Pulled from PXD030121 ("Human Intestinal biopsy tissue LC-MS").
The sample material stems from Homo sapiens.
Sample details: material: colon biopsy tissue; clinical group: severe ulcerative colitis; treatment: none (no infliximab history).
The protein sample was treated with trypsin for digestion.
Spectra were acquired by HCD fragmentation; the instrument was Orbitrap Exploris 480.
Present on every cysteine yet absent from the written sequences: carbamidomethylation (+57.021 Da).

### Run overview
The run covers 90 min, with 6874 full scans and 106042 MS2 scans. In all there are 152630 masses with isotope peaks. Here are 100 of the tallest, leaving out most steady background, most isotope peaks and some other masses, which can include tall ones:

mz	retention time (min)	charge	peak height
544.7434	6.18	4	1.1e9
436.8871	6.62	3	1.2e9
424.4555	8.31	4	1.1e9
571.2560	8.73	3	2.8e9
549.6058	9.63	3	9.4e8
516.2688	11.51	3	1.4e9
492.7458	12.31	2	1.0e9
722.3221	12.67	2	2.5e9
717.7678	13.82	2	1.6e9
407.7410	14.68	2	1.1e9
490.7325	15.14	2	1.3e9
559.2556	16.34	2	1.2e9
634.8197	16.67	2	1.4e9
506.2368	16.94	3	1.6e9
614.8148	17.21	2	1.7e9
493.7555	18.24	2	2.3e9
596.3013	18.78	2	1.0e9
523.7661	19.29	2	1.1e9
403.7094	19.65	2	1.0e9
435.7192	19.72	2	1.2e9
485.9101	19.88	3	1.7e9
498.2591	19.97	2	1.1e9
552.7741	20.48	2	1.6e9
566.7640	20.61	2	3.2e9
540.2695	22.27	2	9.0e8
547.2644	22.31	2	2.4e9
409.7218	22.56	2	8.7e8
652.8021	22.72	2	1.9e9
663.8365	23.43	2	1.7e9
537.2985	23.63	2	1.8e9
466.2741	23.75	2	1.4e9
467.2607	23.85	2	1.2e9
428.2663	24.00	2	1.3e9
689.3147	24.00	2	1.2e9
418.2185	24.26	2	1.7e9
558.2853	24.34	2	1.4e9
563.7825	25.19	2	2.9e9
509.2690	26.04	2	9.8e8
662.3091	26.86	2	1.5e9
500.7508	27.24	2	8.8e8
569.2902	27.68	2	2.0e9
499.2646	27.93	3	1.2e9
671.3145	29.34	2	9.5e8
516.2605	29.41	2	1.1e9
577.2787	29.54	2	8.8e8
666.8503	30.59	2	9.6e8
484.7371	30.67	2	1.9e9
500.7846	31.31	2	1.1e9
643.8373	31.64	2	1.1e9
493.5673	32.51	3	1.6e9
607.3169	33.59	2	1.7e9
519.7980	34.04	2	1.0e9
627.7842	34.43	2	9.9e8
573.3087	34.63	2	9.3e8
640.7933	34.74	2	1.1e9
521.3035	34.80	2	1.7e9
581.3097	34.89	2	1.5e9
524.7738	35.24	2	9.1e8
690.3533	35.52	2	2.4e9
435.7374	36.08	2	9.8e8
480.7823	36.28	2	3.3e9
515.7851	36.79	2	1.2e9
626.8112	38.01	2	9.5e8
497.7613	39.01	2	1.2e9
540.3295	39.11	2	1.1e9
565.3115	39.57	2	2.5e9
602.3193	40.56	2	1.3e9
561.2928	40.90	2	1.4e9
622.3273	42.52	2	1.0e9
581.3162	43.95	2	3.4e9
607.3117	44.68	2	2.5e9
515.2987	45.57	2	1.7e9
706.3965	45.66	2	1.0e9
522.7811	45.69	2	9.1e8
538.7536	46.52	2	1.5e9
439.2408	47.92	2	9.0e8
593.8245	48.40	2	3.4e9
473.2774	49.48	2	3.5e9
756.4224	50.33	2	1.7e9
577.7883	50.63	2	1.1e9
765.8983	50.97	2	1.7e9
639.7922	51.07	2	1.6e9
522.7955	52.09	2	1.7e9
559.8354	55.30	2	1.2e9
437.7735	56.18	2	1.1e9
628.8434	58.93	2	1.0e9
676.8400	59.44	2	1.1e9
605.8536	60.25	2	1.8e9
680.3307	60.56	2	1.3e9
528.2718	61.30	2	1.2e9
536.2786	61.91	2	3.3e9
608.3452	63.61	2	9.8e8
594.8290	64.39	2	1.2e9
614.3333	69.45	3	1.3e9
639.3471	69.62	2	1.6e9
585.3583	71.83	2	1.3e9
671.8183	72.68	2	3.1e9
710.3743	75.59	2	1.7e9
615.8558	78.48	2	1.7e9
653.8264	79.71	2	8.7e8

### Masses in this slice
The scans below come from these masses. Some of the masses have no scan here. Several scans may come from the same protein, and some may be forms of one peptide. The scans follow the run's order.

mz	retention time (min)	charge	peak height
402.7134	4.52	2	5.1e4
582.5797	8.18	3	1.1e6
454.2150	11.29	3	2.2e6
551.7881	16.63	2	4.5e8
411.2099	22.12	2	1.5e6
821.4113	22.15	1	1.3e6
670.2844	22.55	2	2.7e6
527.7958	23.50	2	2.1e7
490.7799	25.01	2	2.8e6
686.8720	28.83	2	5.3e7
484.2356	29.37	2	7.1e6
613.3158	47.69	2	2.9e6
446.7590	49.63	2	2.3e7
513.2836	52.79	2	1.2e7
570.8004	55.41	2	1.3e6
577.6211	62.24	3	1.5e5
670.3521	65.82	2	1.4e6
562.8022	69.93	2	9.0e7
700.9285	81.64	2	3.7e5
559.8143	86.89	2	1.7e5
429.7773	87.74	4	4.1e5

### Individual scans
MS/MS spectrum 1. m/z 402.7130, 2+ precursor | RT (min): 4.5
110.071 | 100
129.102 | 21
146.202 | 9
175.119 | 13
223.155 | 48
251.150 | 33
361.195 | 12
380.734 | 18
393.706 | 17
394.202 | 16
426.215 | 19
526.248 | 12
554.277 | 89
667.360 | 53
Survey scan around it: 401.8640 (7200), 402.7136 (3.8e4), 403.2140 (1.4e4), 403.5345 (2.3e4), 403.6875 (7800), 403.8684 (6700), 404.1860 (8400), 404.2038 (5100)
Match: HLHNGAR
Posterior probability: 0.90
Source protein: Protein APCDD1 (APCDD1, Q8J025)
Explained peaks: 110.071: imm. H, 175.119: y1, 223.155: a2, 251.150: b2, 393.706: precursor-18^2, 394.202: precursor-17^2, 554.277: y5, 667.360: y6

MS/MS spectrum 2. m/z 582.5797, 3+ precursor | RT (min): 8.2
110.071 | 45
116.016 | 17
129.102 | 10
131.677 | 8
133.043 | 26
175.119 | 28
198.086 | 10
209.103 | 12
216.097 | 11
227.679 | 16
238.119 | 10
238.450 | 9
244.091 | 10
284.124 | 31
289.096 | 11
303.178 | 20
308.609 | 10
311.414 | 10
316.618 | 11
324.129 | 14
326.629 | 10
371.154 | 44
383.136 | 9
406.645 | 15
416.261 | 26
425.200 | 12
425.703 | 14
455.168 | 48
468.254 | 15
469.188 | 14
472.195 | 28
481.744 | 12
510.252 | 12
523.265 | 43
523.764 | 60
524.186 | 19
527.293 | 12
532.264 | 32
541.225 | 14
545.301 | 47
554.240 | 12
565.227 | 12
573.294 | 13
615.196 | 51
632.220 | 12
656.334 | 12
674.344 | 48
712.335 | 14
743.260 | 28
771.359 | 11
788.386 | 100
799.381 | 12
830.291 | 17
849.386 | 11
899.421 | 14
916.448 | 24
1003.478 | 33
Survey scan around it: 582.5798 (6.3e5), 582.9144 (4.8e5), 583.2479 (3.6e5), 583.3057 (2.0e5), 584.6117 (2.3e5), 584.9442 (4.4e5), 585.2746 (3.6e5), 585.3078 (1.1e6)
Match: HADMCQSQNEELQR
Posterior probability: 0.99
Source protein: Afamin (AFM, P43652)
Explained peaks: 110.071: imm. H, 133.043: imm. C(cam), 175.119: y1, 198.086: internal QS-18, 209.103: b2, 216.097: internal QS, 244.091: internal NE, 289.096: internal CQ, 303.178: y2, 324.129: b3, 406.645: b7-18^2, 416.261: y3, 455.168: b4, 527.293: y4-18, 545.301: y4, 615.196: b5, 656.334: y5-18, 674.344: y5, 743.260: b6, 771.359: y6-17, 788.386: y6, 830.291: b7, 899.421: y7-17, 916.448: y7, 1003.478: y8

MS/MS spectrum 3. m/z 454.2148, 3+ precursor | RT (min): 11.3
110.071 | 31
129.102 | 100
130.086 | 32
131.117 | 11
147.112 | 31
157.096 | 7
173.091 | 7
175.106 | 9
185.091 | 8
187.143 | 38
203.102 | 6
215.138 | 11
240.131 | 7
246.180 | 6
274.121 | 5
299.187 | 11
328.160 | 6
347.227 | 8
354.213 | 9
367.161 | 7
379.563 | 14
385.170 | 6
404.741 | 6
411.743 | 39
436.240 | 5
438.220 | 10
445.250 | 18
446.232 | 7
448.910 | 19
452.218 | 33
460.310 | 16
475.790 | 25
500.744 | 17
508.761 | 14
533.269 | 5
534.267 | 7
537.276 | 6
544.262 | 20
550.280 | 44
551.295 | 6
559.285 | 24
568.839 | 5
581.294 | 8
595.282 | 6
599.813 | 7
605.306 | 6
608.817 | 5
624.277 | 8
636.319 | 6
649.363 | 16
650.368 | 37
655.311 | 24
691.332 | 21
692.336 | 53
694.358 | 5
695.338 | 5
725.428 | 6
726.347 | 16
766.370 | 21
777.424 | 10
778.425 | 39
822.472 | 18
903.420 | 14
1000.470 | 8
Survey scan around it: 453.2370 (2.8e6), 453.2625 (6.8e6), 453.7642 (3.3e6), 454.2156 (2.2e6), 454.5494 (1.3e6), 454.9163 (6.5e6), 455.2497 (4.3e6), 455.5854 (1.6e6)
Match: LCSPSCHSVSVK
Posterior probability: 0.99
Source protein: Protein mono-ADP-ribosyltransferase PARP4 (PARP4, Q9UKK3)
Explained peaks: 110.071: imm. H, 129.102: y1-18, 130.086: y1-17, 147.112: y1, 246.180: y2, 274.121: b2, 452.218: y8^2, 500.744: y9^2, 544.262: y10^2, 624.277: y11^2, 903.420: y8, 1000.470: y9

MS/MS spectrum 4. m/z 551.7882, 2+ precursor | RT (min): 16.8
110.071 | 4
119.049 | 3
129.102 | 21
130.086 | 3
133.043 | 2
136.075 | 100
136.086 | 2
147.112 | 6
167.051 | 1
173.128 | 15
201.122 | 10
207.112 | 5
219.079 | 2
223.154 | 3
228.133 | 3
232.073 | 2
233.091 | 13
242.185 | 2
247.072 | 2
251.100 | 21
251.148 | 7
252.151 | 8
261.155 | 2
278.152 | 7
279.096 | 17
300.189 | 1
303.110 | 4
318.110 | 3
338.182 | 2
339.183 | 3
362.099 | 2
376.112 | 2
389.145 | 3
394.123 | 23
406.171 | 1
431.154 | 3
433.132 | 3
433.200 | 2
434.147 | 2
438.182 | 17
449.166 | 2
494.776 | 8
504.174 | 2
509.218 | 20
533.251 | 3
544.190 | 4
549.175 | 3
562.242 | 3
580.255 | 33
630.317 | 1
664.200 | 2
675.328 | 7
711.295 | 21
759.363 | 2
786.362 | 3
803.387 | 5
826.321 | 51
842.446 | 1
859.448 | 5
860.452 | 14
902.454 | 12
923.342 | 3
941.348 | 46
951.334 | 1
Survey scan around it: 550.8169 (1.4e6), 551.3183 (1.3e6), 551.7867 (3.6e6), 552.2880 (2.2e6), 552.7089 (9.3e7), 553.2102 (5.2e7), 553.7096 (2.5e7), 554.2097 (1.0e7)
Match: TVVQLEGDNK
Posterior probability: 0.90
Source protein: Fatty acid-binding protein, liver (FABP1, P07148) (or a close relative)
Explained peaks: 129.102: y1-18, 130.086: y1-17, 147.112: y1, 173.128: a2, 201.122: b2, 261.155: y2, 300.189: b3, 433.200: y4, 562.242: y5, 675.328: y6, 786.362: y7-17, 803.387: y7, 902.454: y8
Likely interfering peptide: YDDMAACMK (2+, m/z 552.71): 278.152: y2, 279.096: b2, 394.123: b3, 438.182: y3, 509.218: y4, 580.255: y5, 711.295: y6, 826.321: y7, 941.348: y8

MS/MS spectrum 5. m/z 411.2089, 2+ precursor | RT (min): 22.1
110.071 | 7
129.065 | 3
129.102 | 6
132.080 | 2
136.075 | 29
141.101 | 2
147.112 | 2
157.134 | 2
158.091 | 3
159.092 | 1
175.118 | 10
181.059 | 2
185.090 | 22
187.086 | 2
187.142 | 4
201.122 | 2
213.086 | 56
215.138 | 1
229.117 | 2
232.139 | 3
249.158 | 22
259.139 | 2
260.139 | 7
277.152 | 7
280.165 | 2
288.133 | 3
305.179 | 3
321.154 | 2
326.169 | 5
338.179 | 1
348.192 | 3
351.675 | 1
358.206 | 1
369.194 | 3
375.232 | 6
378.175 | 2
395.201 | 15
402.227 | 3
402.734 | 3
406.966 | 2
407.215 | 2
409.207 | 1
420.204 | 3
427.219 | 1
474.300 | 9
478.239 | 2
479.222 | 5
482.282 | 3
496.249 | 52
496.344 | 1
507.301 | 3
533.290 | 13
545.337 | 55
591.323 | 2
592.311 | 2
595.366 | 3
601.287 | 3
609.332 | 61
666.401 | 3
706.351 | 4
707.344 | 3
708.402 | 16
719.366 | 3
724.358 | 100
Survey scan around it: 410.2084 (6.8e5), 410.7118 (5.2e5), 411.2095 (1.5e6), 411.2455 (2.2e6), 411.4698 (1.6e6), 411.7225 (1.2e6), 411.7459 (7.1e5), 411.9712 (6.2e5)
Match: [Gln->pyro-Glu]-QTLASYR
Posterior probability: 0.90
Source protein: Bromodomain adjacent to zinc finger domain protein 1A (BAZ1A, Q9NRL2)
Explained peaks: 136.075: imm. Y, 158.091: y1-17, 175.118: y1, 185.090: a2, 187.142: internal TL-28, 213.086: b2, 215.138: internal TL, 321.154: y2-17, 326.169: b3, 338.179: y2, 478.239: y4-18, 479.222: y4-17, 496.249: y4, 591.323: y5-18, 592.311: y5-17, 609.332: y5

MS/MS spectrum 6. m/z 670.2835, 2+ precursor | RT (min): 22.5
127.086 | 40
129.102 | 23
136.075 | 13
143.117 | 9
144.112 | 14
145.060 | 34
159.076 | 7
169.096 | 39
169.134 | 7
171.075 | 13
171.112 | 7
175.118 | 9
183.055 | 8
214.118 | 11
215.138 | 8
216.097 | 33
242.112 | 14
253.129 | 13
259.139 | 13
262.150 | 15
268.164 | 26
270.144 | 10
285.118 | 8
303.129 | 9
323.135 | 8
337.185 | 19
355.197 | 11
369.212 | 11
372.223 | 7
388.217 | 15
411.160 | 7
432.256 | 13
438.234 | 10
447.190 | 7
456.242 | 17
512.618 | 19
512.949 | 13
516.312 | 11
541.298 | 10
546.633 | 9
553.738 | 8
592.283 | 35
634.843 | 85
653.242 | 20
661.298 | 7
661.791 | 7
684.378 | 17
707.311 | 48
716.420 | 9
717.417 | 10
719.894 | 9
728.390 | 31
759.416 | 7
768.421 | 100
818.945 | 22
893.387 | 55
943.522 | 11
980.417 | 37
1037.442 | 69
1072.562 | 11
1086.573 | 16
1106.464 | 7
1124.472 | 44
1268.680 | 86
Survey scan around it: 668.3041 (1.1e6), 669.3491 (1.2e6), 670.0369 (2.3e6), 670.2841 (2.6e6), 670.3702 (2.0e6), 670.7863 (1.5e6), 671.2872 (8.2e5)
Match: SGASGSWDCGLSR
Posterior probability: 0.99
Source protein: Docking protein 1 (DOK1, Q99704)
Explained peaks: 145.060: b2, 175.118: y1, 216.097: b3, 262.150: y2, 285.118: b4-18, 303.129: b4, 432.256: y4, 553.738: y10-18^2, 592.283: y5, 707.311: y6, 893.387: y7, 980.417: y8, 1037.442: y9, 1106.464: y10-18, 1124.472: y10

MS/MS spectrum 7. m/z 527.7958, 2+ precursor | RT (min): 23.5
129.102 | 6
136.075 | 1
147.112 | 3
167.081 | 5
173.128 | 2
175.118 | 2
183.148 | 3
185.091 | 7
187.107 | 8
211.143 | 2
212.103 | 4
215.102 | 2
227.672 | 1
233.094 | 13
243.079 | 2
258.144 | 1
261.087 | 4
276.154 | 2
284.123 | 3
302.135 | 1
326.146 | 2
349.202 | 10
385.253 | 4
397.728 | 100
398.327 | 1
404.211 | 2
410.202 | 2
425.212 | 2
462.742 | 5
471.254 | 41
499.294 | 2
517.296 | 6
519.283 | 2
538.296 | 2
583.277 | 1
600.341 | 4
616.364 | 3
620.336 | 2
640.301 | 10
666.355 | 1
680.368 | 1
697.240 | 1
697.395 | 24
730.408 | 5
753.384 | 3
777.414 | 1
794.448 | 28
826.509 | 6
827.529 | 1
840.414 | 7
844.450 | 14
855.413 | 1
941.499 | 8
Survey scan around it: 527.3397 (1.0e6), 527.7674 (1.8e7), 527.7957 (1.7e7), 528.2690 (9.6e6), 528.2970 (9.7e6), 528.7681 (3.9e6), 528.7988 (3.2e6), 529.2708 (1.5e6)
Match: LPNNVLQEK
Posterior probability: 0.99
Source protein: Afamin (AFM, P43652)
Explained peaks: 129.102: y1-18, 147.112: y1, 183.148: a2, 211.143: b2, 258.144: y2-18, 276.154: y2, 326.146: internal PNN, 404.211: y3, 425.212: internal PNNV, 462.742: y8-17^2, 471.254: y8^2, 517.296: y4, 519.283: precursor-17^2, 538.296: b5, 616.364: y5, 666.355: internal PNNVLQ, 730.408: y6, 844.450: y7, 941.499: y8

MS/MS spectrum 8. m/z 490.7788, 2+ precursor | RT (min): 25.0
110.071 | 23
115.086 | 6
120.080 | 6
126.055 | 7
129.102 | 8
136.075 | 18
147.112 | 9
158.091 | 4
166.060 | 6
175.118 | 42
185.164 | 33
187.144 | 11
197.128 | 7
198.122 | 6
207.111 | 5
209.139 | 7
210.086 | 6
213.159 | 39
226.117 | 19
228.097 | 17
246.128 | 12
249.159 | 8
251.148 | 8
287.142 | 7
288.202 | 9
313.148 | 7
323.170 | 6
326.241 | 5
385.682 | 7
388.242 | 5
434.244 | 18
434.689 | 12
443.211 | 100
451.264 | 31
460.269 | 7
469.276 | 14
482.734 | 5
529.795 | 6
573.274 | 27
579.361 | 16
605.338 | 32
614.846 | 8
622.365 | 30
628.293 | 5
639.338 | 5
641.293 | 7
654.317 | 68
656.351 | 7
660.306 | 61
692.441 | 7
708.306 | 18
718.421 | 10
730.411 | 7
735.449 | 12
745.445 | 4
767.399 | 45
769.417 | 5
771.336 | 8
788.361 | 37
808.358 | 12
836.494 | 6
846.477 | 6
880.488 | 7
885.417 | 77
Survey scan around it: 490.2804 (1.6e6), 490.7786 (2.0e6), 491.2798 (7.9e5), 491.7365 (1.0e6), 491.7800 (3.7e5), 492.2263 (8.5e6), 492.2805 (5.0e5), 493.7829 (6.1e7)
Match: GSTIK[Carbamyl]YLR
Posterior probability: 0.90
Source protein: U6 snRNA-associated Sm-like protein LSm4 (LSM4, Q9Y4Z0)
Explained peaks: 136.075: imm. Y, 158.091: y1-17, 175.118: y1, 228.097: b3-18, 288.202: y2, 451.264: y3, 605.338: y4-17, 622.365: y4, 718.421: y5-17, 735.449: y5, 836.494: y6

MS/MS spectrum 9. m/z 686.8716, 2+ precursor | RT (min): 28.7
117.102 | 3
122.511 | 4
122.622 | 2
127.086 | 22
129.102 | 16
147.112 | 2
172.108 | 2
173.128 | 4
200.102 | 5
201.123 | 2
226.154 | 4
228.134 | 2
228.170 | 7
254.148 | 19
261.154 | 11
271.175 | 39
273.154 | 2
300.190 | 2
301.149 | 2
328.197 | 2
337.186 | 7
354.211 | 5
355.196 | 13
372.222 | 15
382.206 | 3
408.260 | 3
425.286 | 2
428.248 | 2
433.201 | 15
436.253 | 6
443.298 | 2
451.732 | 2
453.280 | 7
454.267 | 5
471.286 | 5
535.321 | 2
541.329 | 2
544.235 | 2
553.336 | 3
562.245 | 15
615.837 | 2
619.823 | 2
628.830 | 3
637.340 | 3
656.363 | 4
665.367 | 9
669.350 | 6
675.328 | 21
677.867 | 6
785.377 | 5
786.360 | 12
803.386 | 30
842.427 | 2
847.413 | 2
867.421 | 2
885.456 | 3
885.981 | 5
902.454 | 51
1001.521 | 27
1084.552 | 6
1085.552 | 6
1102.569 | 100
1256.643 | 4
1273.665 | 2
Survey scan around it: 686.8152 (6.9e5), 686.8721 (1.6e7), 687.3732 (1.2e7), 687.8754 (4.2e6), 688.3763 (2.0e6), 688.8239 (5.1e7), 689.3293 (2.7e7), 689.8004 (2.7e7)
Against scan 4, the neutral mass is about 270.17 Da heavier. Shared peaks include that scan's y1, y2, y4, y5, y6, y7 and y8. Moved by the same mass: that scan's b2 to 471.286 (b4 here).
Match: VK[Carbamyl]TVVQLEGDNK
Posterior probability: 0.90
Source protein: Fatty acid-binding protein, liver (FABP1, P07148) (or a close relative)
Explained peaks: 129.102: y1-18, 147.112: y1, 173.128: internal TV-28, 201.123: internal TV, 228.134: internal VQ, 254.148: b2-17, 261.154: y2, 271.175: b2, 273.154: internal K[Carbamyl]T, 300.190: internal TVV, 354.211: b3-18, 355.196: b3-17, 372.222: b3, 428.248: internal TVVQ, 433.201: y4, 443.298: a4, 451.732: y8^2, 453.280: b4-18, 454.267: b4-17, 471.286: b4, 544.235: y5-18, 553.336: b5-17, 562.245: y5, 628.830: y11-17^2, 637.340: y11^2, 675.328: y6, 677.867: precursor-18^2, 785.377: y7-18, 786.360: y7-17, 803.386: y7, 902.454: y8, 1001.521: y9, 1084.552: y10-18, 1085.552: y10-17, 1102.569: y10, 1256.643: y11-17, 1273.665: y11

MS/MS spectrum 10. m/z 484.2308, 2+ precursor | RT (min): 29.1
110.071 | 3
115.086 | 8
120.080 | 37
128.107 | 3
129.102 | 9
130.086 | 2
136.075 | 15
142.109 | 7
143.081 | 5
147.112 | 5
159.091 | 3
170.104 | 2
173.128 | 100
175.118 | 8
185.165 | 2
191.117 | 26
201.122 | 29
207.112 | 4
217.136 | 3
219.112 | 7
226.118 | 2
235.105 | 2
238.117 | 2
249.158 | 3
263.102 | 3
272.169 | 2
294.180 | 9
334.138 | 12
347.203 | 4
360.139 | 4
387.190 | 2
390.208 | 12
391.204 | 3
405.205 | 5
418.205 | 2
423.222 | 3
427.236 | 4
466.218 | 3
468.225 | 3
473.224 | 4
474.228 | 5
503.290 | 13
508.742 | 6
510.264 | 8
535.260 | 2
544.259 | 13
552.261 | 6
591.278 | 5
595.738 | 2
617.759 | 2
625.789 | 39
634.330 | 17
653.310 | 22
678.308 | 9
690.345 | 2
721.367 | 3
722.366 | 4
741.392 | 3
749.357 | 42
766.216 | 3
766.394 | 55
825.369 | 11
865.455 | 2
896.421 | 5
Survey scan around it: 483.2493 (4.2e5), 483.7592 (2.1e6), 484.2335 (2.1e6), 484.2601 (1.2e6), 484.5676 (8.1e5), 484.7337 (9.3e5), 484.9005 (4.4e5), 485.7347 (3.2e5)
Match: AFDMISQR
Posterior probability: 0.90
Source protein: PDZ domain-containing protein GIPC1 (GIPC1, O14908)
Explained peaks: 120.080: imm. F, 175.118: y1, 191.117: a2, 219.112: b2, 334.138: b3, 390.208: y3, 503.290: y4, 634.330: y5, 749.357: y6, 896.421: y7
Likely interfering peptide: TVITEEFK (2+, m/z 483.76): 147.112: y1, 201.122: b2, 294.180: y2, 423.222: y3, 552.261: y4, 653.310: y5, 766.394: y6

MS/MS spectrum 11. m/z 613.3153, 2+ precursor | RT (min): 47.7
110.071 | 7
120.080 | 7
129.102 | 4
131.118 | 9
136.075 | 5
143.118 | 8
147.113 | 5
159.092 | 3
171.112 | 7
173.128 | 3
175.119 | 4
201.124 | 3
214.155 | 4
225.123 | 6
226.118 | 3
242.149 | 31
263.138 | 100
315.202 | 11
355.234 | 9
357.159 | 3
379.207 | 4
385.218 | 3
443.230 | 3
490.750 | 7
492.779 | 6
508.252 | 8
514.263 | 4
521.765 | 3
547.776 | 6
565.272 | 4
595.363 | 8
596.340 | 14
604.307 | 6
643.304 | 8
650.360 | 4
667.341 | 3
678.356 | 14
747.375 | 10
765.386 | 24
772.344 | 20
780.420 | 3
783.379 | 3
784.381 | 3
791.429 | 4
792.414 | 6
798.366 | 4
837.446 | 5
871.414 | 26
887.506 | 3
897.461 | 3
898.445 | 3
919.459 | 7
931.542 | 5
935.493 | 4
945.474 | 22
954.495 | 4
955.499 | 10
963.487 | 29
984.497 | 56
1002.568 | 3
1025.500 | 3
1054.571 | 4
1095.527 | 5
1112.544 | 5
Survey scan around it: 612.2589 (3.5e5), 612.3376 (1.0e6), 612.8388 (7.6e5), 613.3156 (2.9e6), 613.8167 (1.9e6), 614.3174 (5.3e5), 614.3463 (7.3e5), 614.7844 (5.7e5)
Match: LGAHEGLSPTPF
Posterior probability: 0.90
Source protein: Transcription factor 12 (TCF12, Q99081)
Explained peaks: 110.071: imm. H, 120.080: imm. F, 143.118: a2, 171.112: b2, 173.128: internal LS-28, 201.124: internal LS, 214.155: a3, 242.149: b3, 263.138: y2, 379.207: b4, 443.230: y4-18, 508.252: b5, 521.765: b11-18^2, 565.272: b6, 604.307: precursor-18^2, 650.360: a7, 678.356: b7, 747.375: b8-18, 765.386: b8, 935.493: a10, 945.474: b10-18, 963.487: b10, 1112.544: y11

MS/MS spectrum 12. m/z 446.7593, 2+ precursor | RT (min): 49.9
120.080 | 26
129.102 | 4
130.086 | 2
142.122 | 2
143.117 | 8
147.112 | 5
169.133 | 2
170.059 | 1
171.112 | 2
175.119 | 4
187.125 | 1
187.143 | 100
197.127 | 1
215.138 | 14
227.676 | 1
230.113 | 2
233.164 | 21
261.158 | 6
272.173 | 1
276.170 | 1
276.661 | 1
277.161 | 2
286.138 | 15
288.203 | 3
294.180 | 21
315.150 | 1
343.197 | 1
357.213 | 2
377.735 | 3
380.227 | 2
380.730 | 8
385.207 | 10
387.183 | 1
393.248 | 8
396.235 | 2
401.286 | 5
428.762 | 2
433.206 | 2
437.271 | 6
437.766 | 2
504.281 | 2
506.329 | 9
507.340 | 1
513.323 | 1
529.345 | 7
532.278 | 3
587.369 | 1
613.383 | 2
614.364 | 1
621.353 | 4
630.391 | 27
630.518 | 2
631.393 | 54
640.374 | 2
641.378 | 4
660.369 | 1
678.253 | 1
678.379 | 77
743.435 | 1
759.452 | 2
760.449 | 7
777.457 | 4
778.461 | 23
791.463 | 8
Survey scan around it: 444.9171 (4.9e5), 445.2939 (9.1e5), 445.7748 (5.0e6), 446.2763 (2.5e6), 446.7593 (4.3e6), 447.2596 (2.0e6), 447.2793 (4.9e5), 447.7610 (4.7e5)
Match: TLGDIVFK
Posterior probability: 0.99
Source protein: Fatty acid-binding protein, liver (FABP1, P07148) (or a close relative)
Explained peaks: 120.080: imm. F, 129.102: y1-18, 130.086: y1-17, 143.117: internal LG-28, 147.112: y1, 171.112: internal LG, 187.143: a2, 197.127: b2-18, 215.138: b2, 276.170: y2-18, 286.138: internal LGD, 294.180: y2, 385.207: internal GDIV, 387.183: b4, 393.248: y3, 396.235: y7^2, 506.329: y4, 621.353: y5, 660.369: y6-18, 678.379: y6, 791.463: y7

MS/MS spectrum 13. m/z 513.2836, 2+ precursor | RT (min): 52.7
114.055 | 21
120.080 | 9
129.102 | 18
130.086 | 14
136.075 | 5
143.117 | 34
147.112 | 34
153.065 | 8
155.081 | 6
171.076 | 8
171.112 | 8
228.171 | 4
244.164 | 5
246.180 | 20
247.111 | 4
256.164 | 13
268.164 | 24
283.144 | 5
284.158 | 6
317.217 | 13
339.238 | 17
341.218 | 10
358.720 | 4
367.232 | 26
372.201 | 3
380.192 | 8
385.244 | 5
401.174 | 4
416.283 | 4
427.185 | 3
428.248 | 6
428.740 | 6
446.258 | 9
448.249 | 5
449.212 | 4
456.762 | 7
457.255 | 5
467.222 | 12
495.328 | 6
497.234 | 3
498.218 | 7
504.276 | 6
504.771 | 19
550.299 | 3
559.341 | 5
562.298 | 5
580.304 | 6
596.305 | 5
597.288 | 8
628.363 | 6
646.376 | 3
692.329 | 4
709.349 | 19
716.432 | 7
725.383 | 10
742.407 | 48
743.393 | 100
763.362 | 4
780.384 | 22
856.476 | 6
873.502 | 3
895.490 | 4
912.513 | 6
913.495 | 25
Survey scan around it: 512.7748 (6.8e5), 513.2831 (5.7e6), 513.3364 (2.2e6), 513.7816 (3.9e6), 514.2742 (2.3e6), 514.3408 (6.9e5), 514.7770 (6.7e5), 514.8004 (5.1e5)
Match: ELHESAIVK
Posterior probability: 0.80
Lower-ranked matches: ELHSEAIVK (prob. 0.05)
Source protein: Bromodomain adjacent to zinc finger domain protein 1A (BAZ1A, Q9NRL2), if the peptide is right
Explained peaks (first sequence): 129.102: y1-18, 130.086: y1-17, 147.112: y1, 228.171: y2-18, 246.180: y2, 380.192: b3, 504.276: precursor-18^2, 504.771: precursor-17^2, 628.363: y6-18, 646.376: y6, 780.384: b7

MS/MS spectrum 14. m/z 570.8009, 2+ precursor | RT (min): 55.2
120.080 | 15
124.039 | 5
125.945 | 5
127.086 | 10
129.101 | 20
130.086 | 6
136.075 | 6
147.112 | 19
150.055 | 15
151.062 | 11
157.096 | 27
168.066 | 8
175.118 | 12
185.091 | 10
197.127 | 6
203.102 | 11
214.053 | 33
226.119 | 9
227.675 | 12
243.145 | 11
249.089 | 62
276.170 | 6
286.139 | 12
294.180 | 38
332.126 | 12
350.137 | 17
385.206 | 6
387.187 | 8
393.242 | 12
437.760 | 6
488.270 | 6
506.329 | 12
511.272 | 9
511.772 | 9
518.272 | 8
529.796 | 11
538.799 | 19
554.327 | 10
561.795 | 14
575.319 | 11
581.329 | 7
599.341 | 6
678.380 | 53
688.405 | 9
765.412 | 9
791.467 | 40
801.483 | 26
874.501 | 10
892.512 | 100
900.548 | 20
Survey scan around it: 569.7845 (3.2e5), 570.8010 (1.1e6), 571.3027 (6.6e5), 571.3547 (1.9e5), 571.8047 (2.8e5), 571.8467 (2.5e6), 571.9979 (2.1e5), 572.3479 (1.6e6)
Compared with scan 12, the neutral mass is about 248.08 Da heavier. The peaks in common include scan 12's y1, y2, y4, y6 and y7.
Match: TM[Oxidation]TLGDIVFK
Posterior probability: 0.99
Source protein: Fatty acid-binding protein, liver (FABP1, P07148) (or a close relative)
Explained peaks: 120.080: imm. F, 129.101: y1-18, 130.086: y1-17, 147.112: y1, 185.091: b2-64, 249.089: b2, 276.170: y2-18, 286.139: b3-64, 294.180: y2, 332.126: b3-18, 350.137: b3, 385.206: internal GDIV, 387.187: internal TLGD, 506.329: y4, 511.272: y9-18^2, 511.772: y9-18^2 isotope, 538.799: precursor-64^2, 561.795: precursor-18^2, 678.380: y6, 791.467: y7, 874.501: y8-18, 892.512: y8

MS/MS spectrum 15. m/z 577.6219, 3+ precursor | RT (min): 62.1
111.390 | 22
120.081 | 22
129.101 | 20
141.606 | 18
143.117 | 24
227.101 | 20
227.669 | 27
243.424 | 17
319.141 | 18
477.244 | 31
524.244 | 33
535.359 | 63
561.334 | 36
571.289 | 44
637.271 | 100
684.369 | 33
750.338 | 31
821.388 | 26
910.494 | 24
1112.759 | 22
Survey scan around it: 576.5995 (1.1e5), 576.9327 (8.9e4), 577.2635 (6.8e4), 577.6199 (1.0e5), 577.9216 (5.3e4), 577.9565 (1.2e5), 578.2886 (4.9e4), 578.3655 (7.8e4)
Match: LPMASALPEALCSQSR
Posterior probability: 0.90
Source protein: Protein mono-ADP-ribosyltransferase PARP4 (PARP4, Q9UKK3)
Explained peaks: 227.101: internal PE, 319.141: y5^2, 477.244: y4, 524.244: y9^2, 571.289: b6, 637.271: y5, 684.369: b7, 821.388: y7

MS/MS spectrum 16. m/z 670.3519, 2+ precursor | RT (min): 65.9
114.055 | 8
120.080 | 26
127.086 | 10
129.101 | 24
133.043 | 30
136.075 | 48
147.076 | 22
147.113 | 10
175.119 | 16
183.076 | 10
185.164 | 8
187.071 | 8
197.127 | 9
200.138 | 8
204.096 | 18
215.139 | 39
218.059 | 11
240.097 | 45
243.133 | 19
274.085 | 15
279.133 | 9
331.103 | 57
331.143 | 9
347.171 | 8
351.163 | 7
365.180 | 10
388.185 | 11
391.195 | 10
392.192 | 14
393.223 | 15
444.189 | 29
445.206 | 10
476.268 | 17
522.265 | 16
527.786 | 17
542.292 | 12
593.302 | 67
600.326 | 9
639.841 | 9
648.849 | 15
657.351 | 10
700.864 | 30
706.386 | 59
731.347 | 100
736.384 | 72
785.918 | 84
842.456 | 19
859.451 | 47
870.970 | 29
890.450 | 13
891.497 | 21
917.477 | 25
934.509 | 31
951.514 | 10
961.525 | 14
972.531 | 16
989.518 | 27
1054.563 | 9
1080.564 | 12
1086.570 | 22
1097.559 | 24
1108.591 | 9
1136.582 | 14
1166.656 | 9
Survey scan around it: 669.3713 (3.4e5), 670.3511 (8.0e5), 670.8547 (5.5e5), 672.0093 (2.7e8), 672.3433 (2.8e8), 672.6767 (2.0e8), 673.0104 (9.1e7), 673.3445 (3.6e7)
Match: ELYGK[Carbamyl]IAEAFR
Posterior probability: 0.90
Source protein: PDZ domain-containing protein GIPC1 (GIPC1, O14908)
Explained peaks: 120.080: imm. F, 136.075: imm. Y, 175.119: y1, 215.139: a2, 243.133: b2, 388.185: b3-18, 392.192: internal YGK[Carbamyl], 393.223: y3, 445.206: b4-18, 522.265: y4, 593.302: y5, 706.386: y6, 917.477: y8-17, 934.509: y8

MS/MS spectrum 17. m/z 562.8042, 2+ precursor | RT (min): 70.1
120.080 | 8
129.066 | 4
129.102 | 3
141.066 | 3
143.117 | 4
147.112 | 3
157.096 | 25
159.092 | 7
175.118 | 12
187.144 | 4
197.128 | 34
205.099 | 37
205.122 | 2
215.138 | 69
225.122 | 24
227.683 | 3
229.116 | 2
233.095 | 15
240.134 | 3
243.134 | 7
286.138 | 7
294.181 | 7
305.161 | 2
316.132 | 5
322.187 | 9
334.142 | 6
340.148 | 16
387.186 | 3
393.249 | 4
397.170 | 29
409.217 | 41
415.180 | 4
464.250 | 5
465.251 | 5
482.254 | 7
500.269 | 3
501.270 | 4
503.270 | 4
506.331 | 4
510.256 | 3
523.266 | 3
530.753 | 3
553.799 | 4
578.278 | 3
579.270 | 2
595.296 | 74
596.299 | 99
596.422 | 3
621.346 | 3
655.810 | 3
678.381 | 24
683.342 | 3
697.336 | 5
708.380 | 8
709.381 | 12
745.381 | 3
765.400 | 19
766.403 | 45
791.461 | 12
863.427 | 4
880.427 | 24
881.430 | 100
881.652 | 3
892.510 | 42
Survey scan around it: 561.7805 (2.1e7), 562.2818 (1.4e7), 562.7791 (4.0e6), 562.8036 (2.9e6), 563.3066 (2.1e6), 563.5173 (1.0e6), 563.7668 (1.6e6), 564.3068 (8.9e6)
Against scan 14, the neutral mass is about 15.99 Da lighter. The peaks in common include that scan's y1, y2, y4, y6, y7 and y8. Shifted by that mass: that scan's b2 to 233.095, b3 to 334.142.
Match: TMTLGDIVFK
Posterior probability: 0.99
Source protein: Fatty acid-binding protein, liver (FABP1, P07148) (or a close relative)
Explained peaks: 120.080: imm. F, 129.102: y1-18, 147.112: y1, 205.099: a2, 233.095: b2, 294.181: y2, 316.132: b3-18, 334.142: b3, 393.249: y3, 503.270: y9-18^2, 506.331: y4, 553.799: precursor-18^2, 678.381: y6, 791.461: y7, 892.510: y8

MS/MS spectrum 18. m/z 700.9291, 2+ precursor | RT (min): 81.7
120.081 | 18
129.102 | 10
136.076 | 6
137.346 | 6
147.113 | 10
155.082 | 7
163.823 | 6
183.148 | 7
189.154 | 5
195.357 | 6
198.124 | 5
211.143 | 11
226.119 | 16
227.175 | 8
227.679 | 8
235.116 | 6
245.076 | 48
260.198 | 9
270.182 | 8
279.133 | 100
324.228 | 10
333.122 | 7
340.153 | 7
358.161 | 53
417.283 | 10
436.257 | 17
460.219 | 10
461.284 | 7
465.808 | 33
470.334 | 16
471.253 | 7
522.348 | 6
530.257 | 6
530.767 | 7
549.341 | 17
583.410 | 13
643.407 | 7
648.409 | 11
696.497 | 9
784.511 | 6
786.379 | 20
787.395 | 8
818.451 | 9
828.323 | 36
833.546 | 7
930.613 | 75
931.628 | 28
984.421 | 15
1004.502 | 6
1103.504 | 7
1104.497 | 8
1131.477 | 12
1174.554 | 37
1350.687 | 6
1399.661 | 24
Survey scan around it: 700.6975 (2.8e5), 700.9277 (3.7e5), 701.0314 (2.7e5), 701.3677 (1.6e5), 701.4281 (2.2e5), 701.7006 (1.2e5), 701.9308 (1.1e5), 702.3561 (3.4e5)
Match: DELLPHILPLLK
Posterior probability: 0.99
Source protein: Transportin-1 (TNPO1, Q92973)
Explained peaks: 129.102: y1-18, 147.113: y1, 245.076: b2, 260.198: y2, 324.228: internal LLP, 340.153: b3-18, 358.161: b3, 417.283: y7^2, 461.284: internal LLPH, 465.808: y8^2, 470.334: y4, 471.253: b4, 522.348: y9^2, 583.410: y5, 643.407: y11^2, 696.497: y6, 818.451: b7, 833.546: y7, 930.613: y8

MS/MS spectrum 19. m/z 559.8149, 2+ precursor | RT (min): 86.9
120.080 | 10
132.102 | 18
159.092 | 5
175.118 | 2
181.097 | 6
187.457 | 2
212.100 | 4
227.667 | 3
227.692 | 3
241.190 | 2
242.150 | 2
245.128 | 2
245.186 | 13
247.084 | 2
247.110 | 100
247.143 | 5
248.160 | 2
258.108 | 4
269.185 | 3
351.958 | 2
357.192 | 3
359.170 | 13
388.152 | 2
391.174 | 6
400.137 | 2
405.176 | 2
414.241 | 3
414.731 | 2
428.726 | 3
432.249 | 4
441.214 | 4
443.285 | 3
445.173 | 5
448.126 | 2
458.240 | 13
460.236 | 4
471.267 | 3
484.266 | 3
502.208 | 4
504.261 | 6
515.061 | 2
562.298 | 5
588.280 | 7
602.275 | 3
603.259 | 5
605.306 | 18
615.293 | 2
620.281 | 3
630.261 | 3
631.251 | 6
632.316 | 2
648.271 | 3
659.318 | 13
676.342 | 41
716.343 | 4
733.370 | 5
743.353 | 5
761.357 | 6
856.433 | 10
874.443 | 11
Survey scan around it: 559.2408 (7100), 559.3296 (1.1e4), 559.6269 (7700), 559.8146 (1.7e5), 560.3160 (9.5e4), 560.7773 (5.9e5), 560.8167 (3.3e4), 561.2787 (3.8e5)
Match: NPFVFAPTLL
Posterior probability: 0.99
Source protein: Afamin (AFM, P43652)
Explained peaks: 120.080: imm. F, 132.102: y1, 212.100: b2, 245.128: internal PF, 245.186: y2, 247.143: internal FV, 359.170: b3, 441.214: b4-17, 443.285: y4, 458.240: b4, 562.298: internal PFVFA, 588.280: b5-17, 605.306: b5, 659.318: b6-17, 676.342: b6, 856.433: b8-18, 874.443: b8

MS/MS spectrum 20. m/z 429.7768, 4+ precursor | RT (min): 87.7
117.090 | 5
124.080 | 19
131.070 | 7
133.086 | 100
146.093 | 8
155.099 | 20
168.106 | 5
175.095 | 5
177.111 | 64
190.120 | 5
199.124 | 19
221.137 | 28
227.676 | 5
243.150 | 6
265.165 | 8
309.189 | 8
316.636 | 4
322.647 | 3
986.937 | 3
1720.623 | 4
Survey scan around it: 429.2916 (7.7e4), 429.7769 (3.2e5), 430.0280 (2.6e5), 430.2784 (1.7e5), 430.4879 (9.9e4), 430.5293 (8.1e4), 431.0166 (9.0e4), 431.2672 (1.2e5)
Match: not identified

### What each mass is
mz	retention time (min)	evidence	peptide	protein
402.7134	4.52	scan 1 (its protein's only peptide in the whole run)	HLHNGAR	APCDD1 (rests on one peptide)
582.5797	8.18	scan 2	HADMCQSQNEELQR	AFM
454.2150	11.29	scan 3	LCSPSCHSVSVK	PARP4
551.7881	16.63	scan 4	TVVQLEGDNK	FABP1 (or a close relative)
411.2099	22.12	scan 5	[Gln->pyro-Glu]-QTLASYR	BAZ1A
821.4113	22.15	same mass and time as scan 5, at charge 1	[Gln->pyro-Glu]-QTLASYR	BAZ1A
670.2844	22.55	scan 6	SGASGSWDCGLSR	DOK1
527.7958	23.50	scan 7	LPNNVLQEK	AFM
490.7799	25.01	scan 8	GSTIK[Carbamyl]YLR	LSM4
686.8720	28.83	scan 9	VK[Carbamyl]TVVQLEGDNK	FABP1 (or a close relative)
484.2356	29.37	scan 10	AFDMISQR	GIPC1
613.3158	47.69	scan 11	LGAHEGLSPTPF	TCF12
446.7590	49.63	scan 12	TLGDIVFK	FABP1 (or a close relative)
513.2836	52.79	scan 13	ELHESAIVK (uncertain)	BAZ1A, if the peptide is right
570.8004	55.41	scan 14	TM[Oxidation]TLGDIVFK	FABP1 (or a close relative)
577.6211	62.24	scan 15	LPMASALPEALCSQSR	PARP4
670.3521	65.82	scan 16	ELYGK[Carbamyl]IAEAFR	GIPC1
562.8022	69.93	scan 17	TMTLGDIVFK	FABP1 (or a close relative)
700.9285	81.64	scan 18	DELLPHILPLLK	TNPO1
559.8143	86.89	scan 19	NPFVFAPTLL	AFM
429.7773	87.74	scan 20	not assigned	-

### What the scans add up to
- Scans 2, 7 and 19: 3 peptides of Afamin (AFM, P43652). These scans cover residues 89-97, 170-179 and 532-545 of its 599 residues.
- Scans 3 and 15: 2 peptides of Protein mono-ADP-ribosyltransferase PARP4 (PARP4, Q9UKK3). These scans cover residues 1046-1057 and 1477-1492 of its 1724 residues.
- Scans 4, 9, 12, 14 and 17: 4 peptides of Fatty acid-binding protein, liver (FABP1, P07148). These scans cover residues 79-90 and 112-121 of its 127 residues. Each could also come from a close relative.
- Scans 10 and 16: 2 peptides of PDZ domain-containing protein GIPC1 (GIPC1, O14908). These scans cover residues 81-91 and 217-224 of its 333 residues.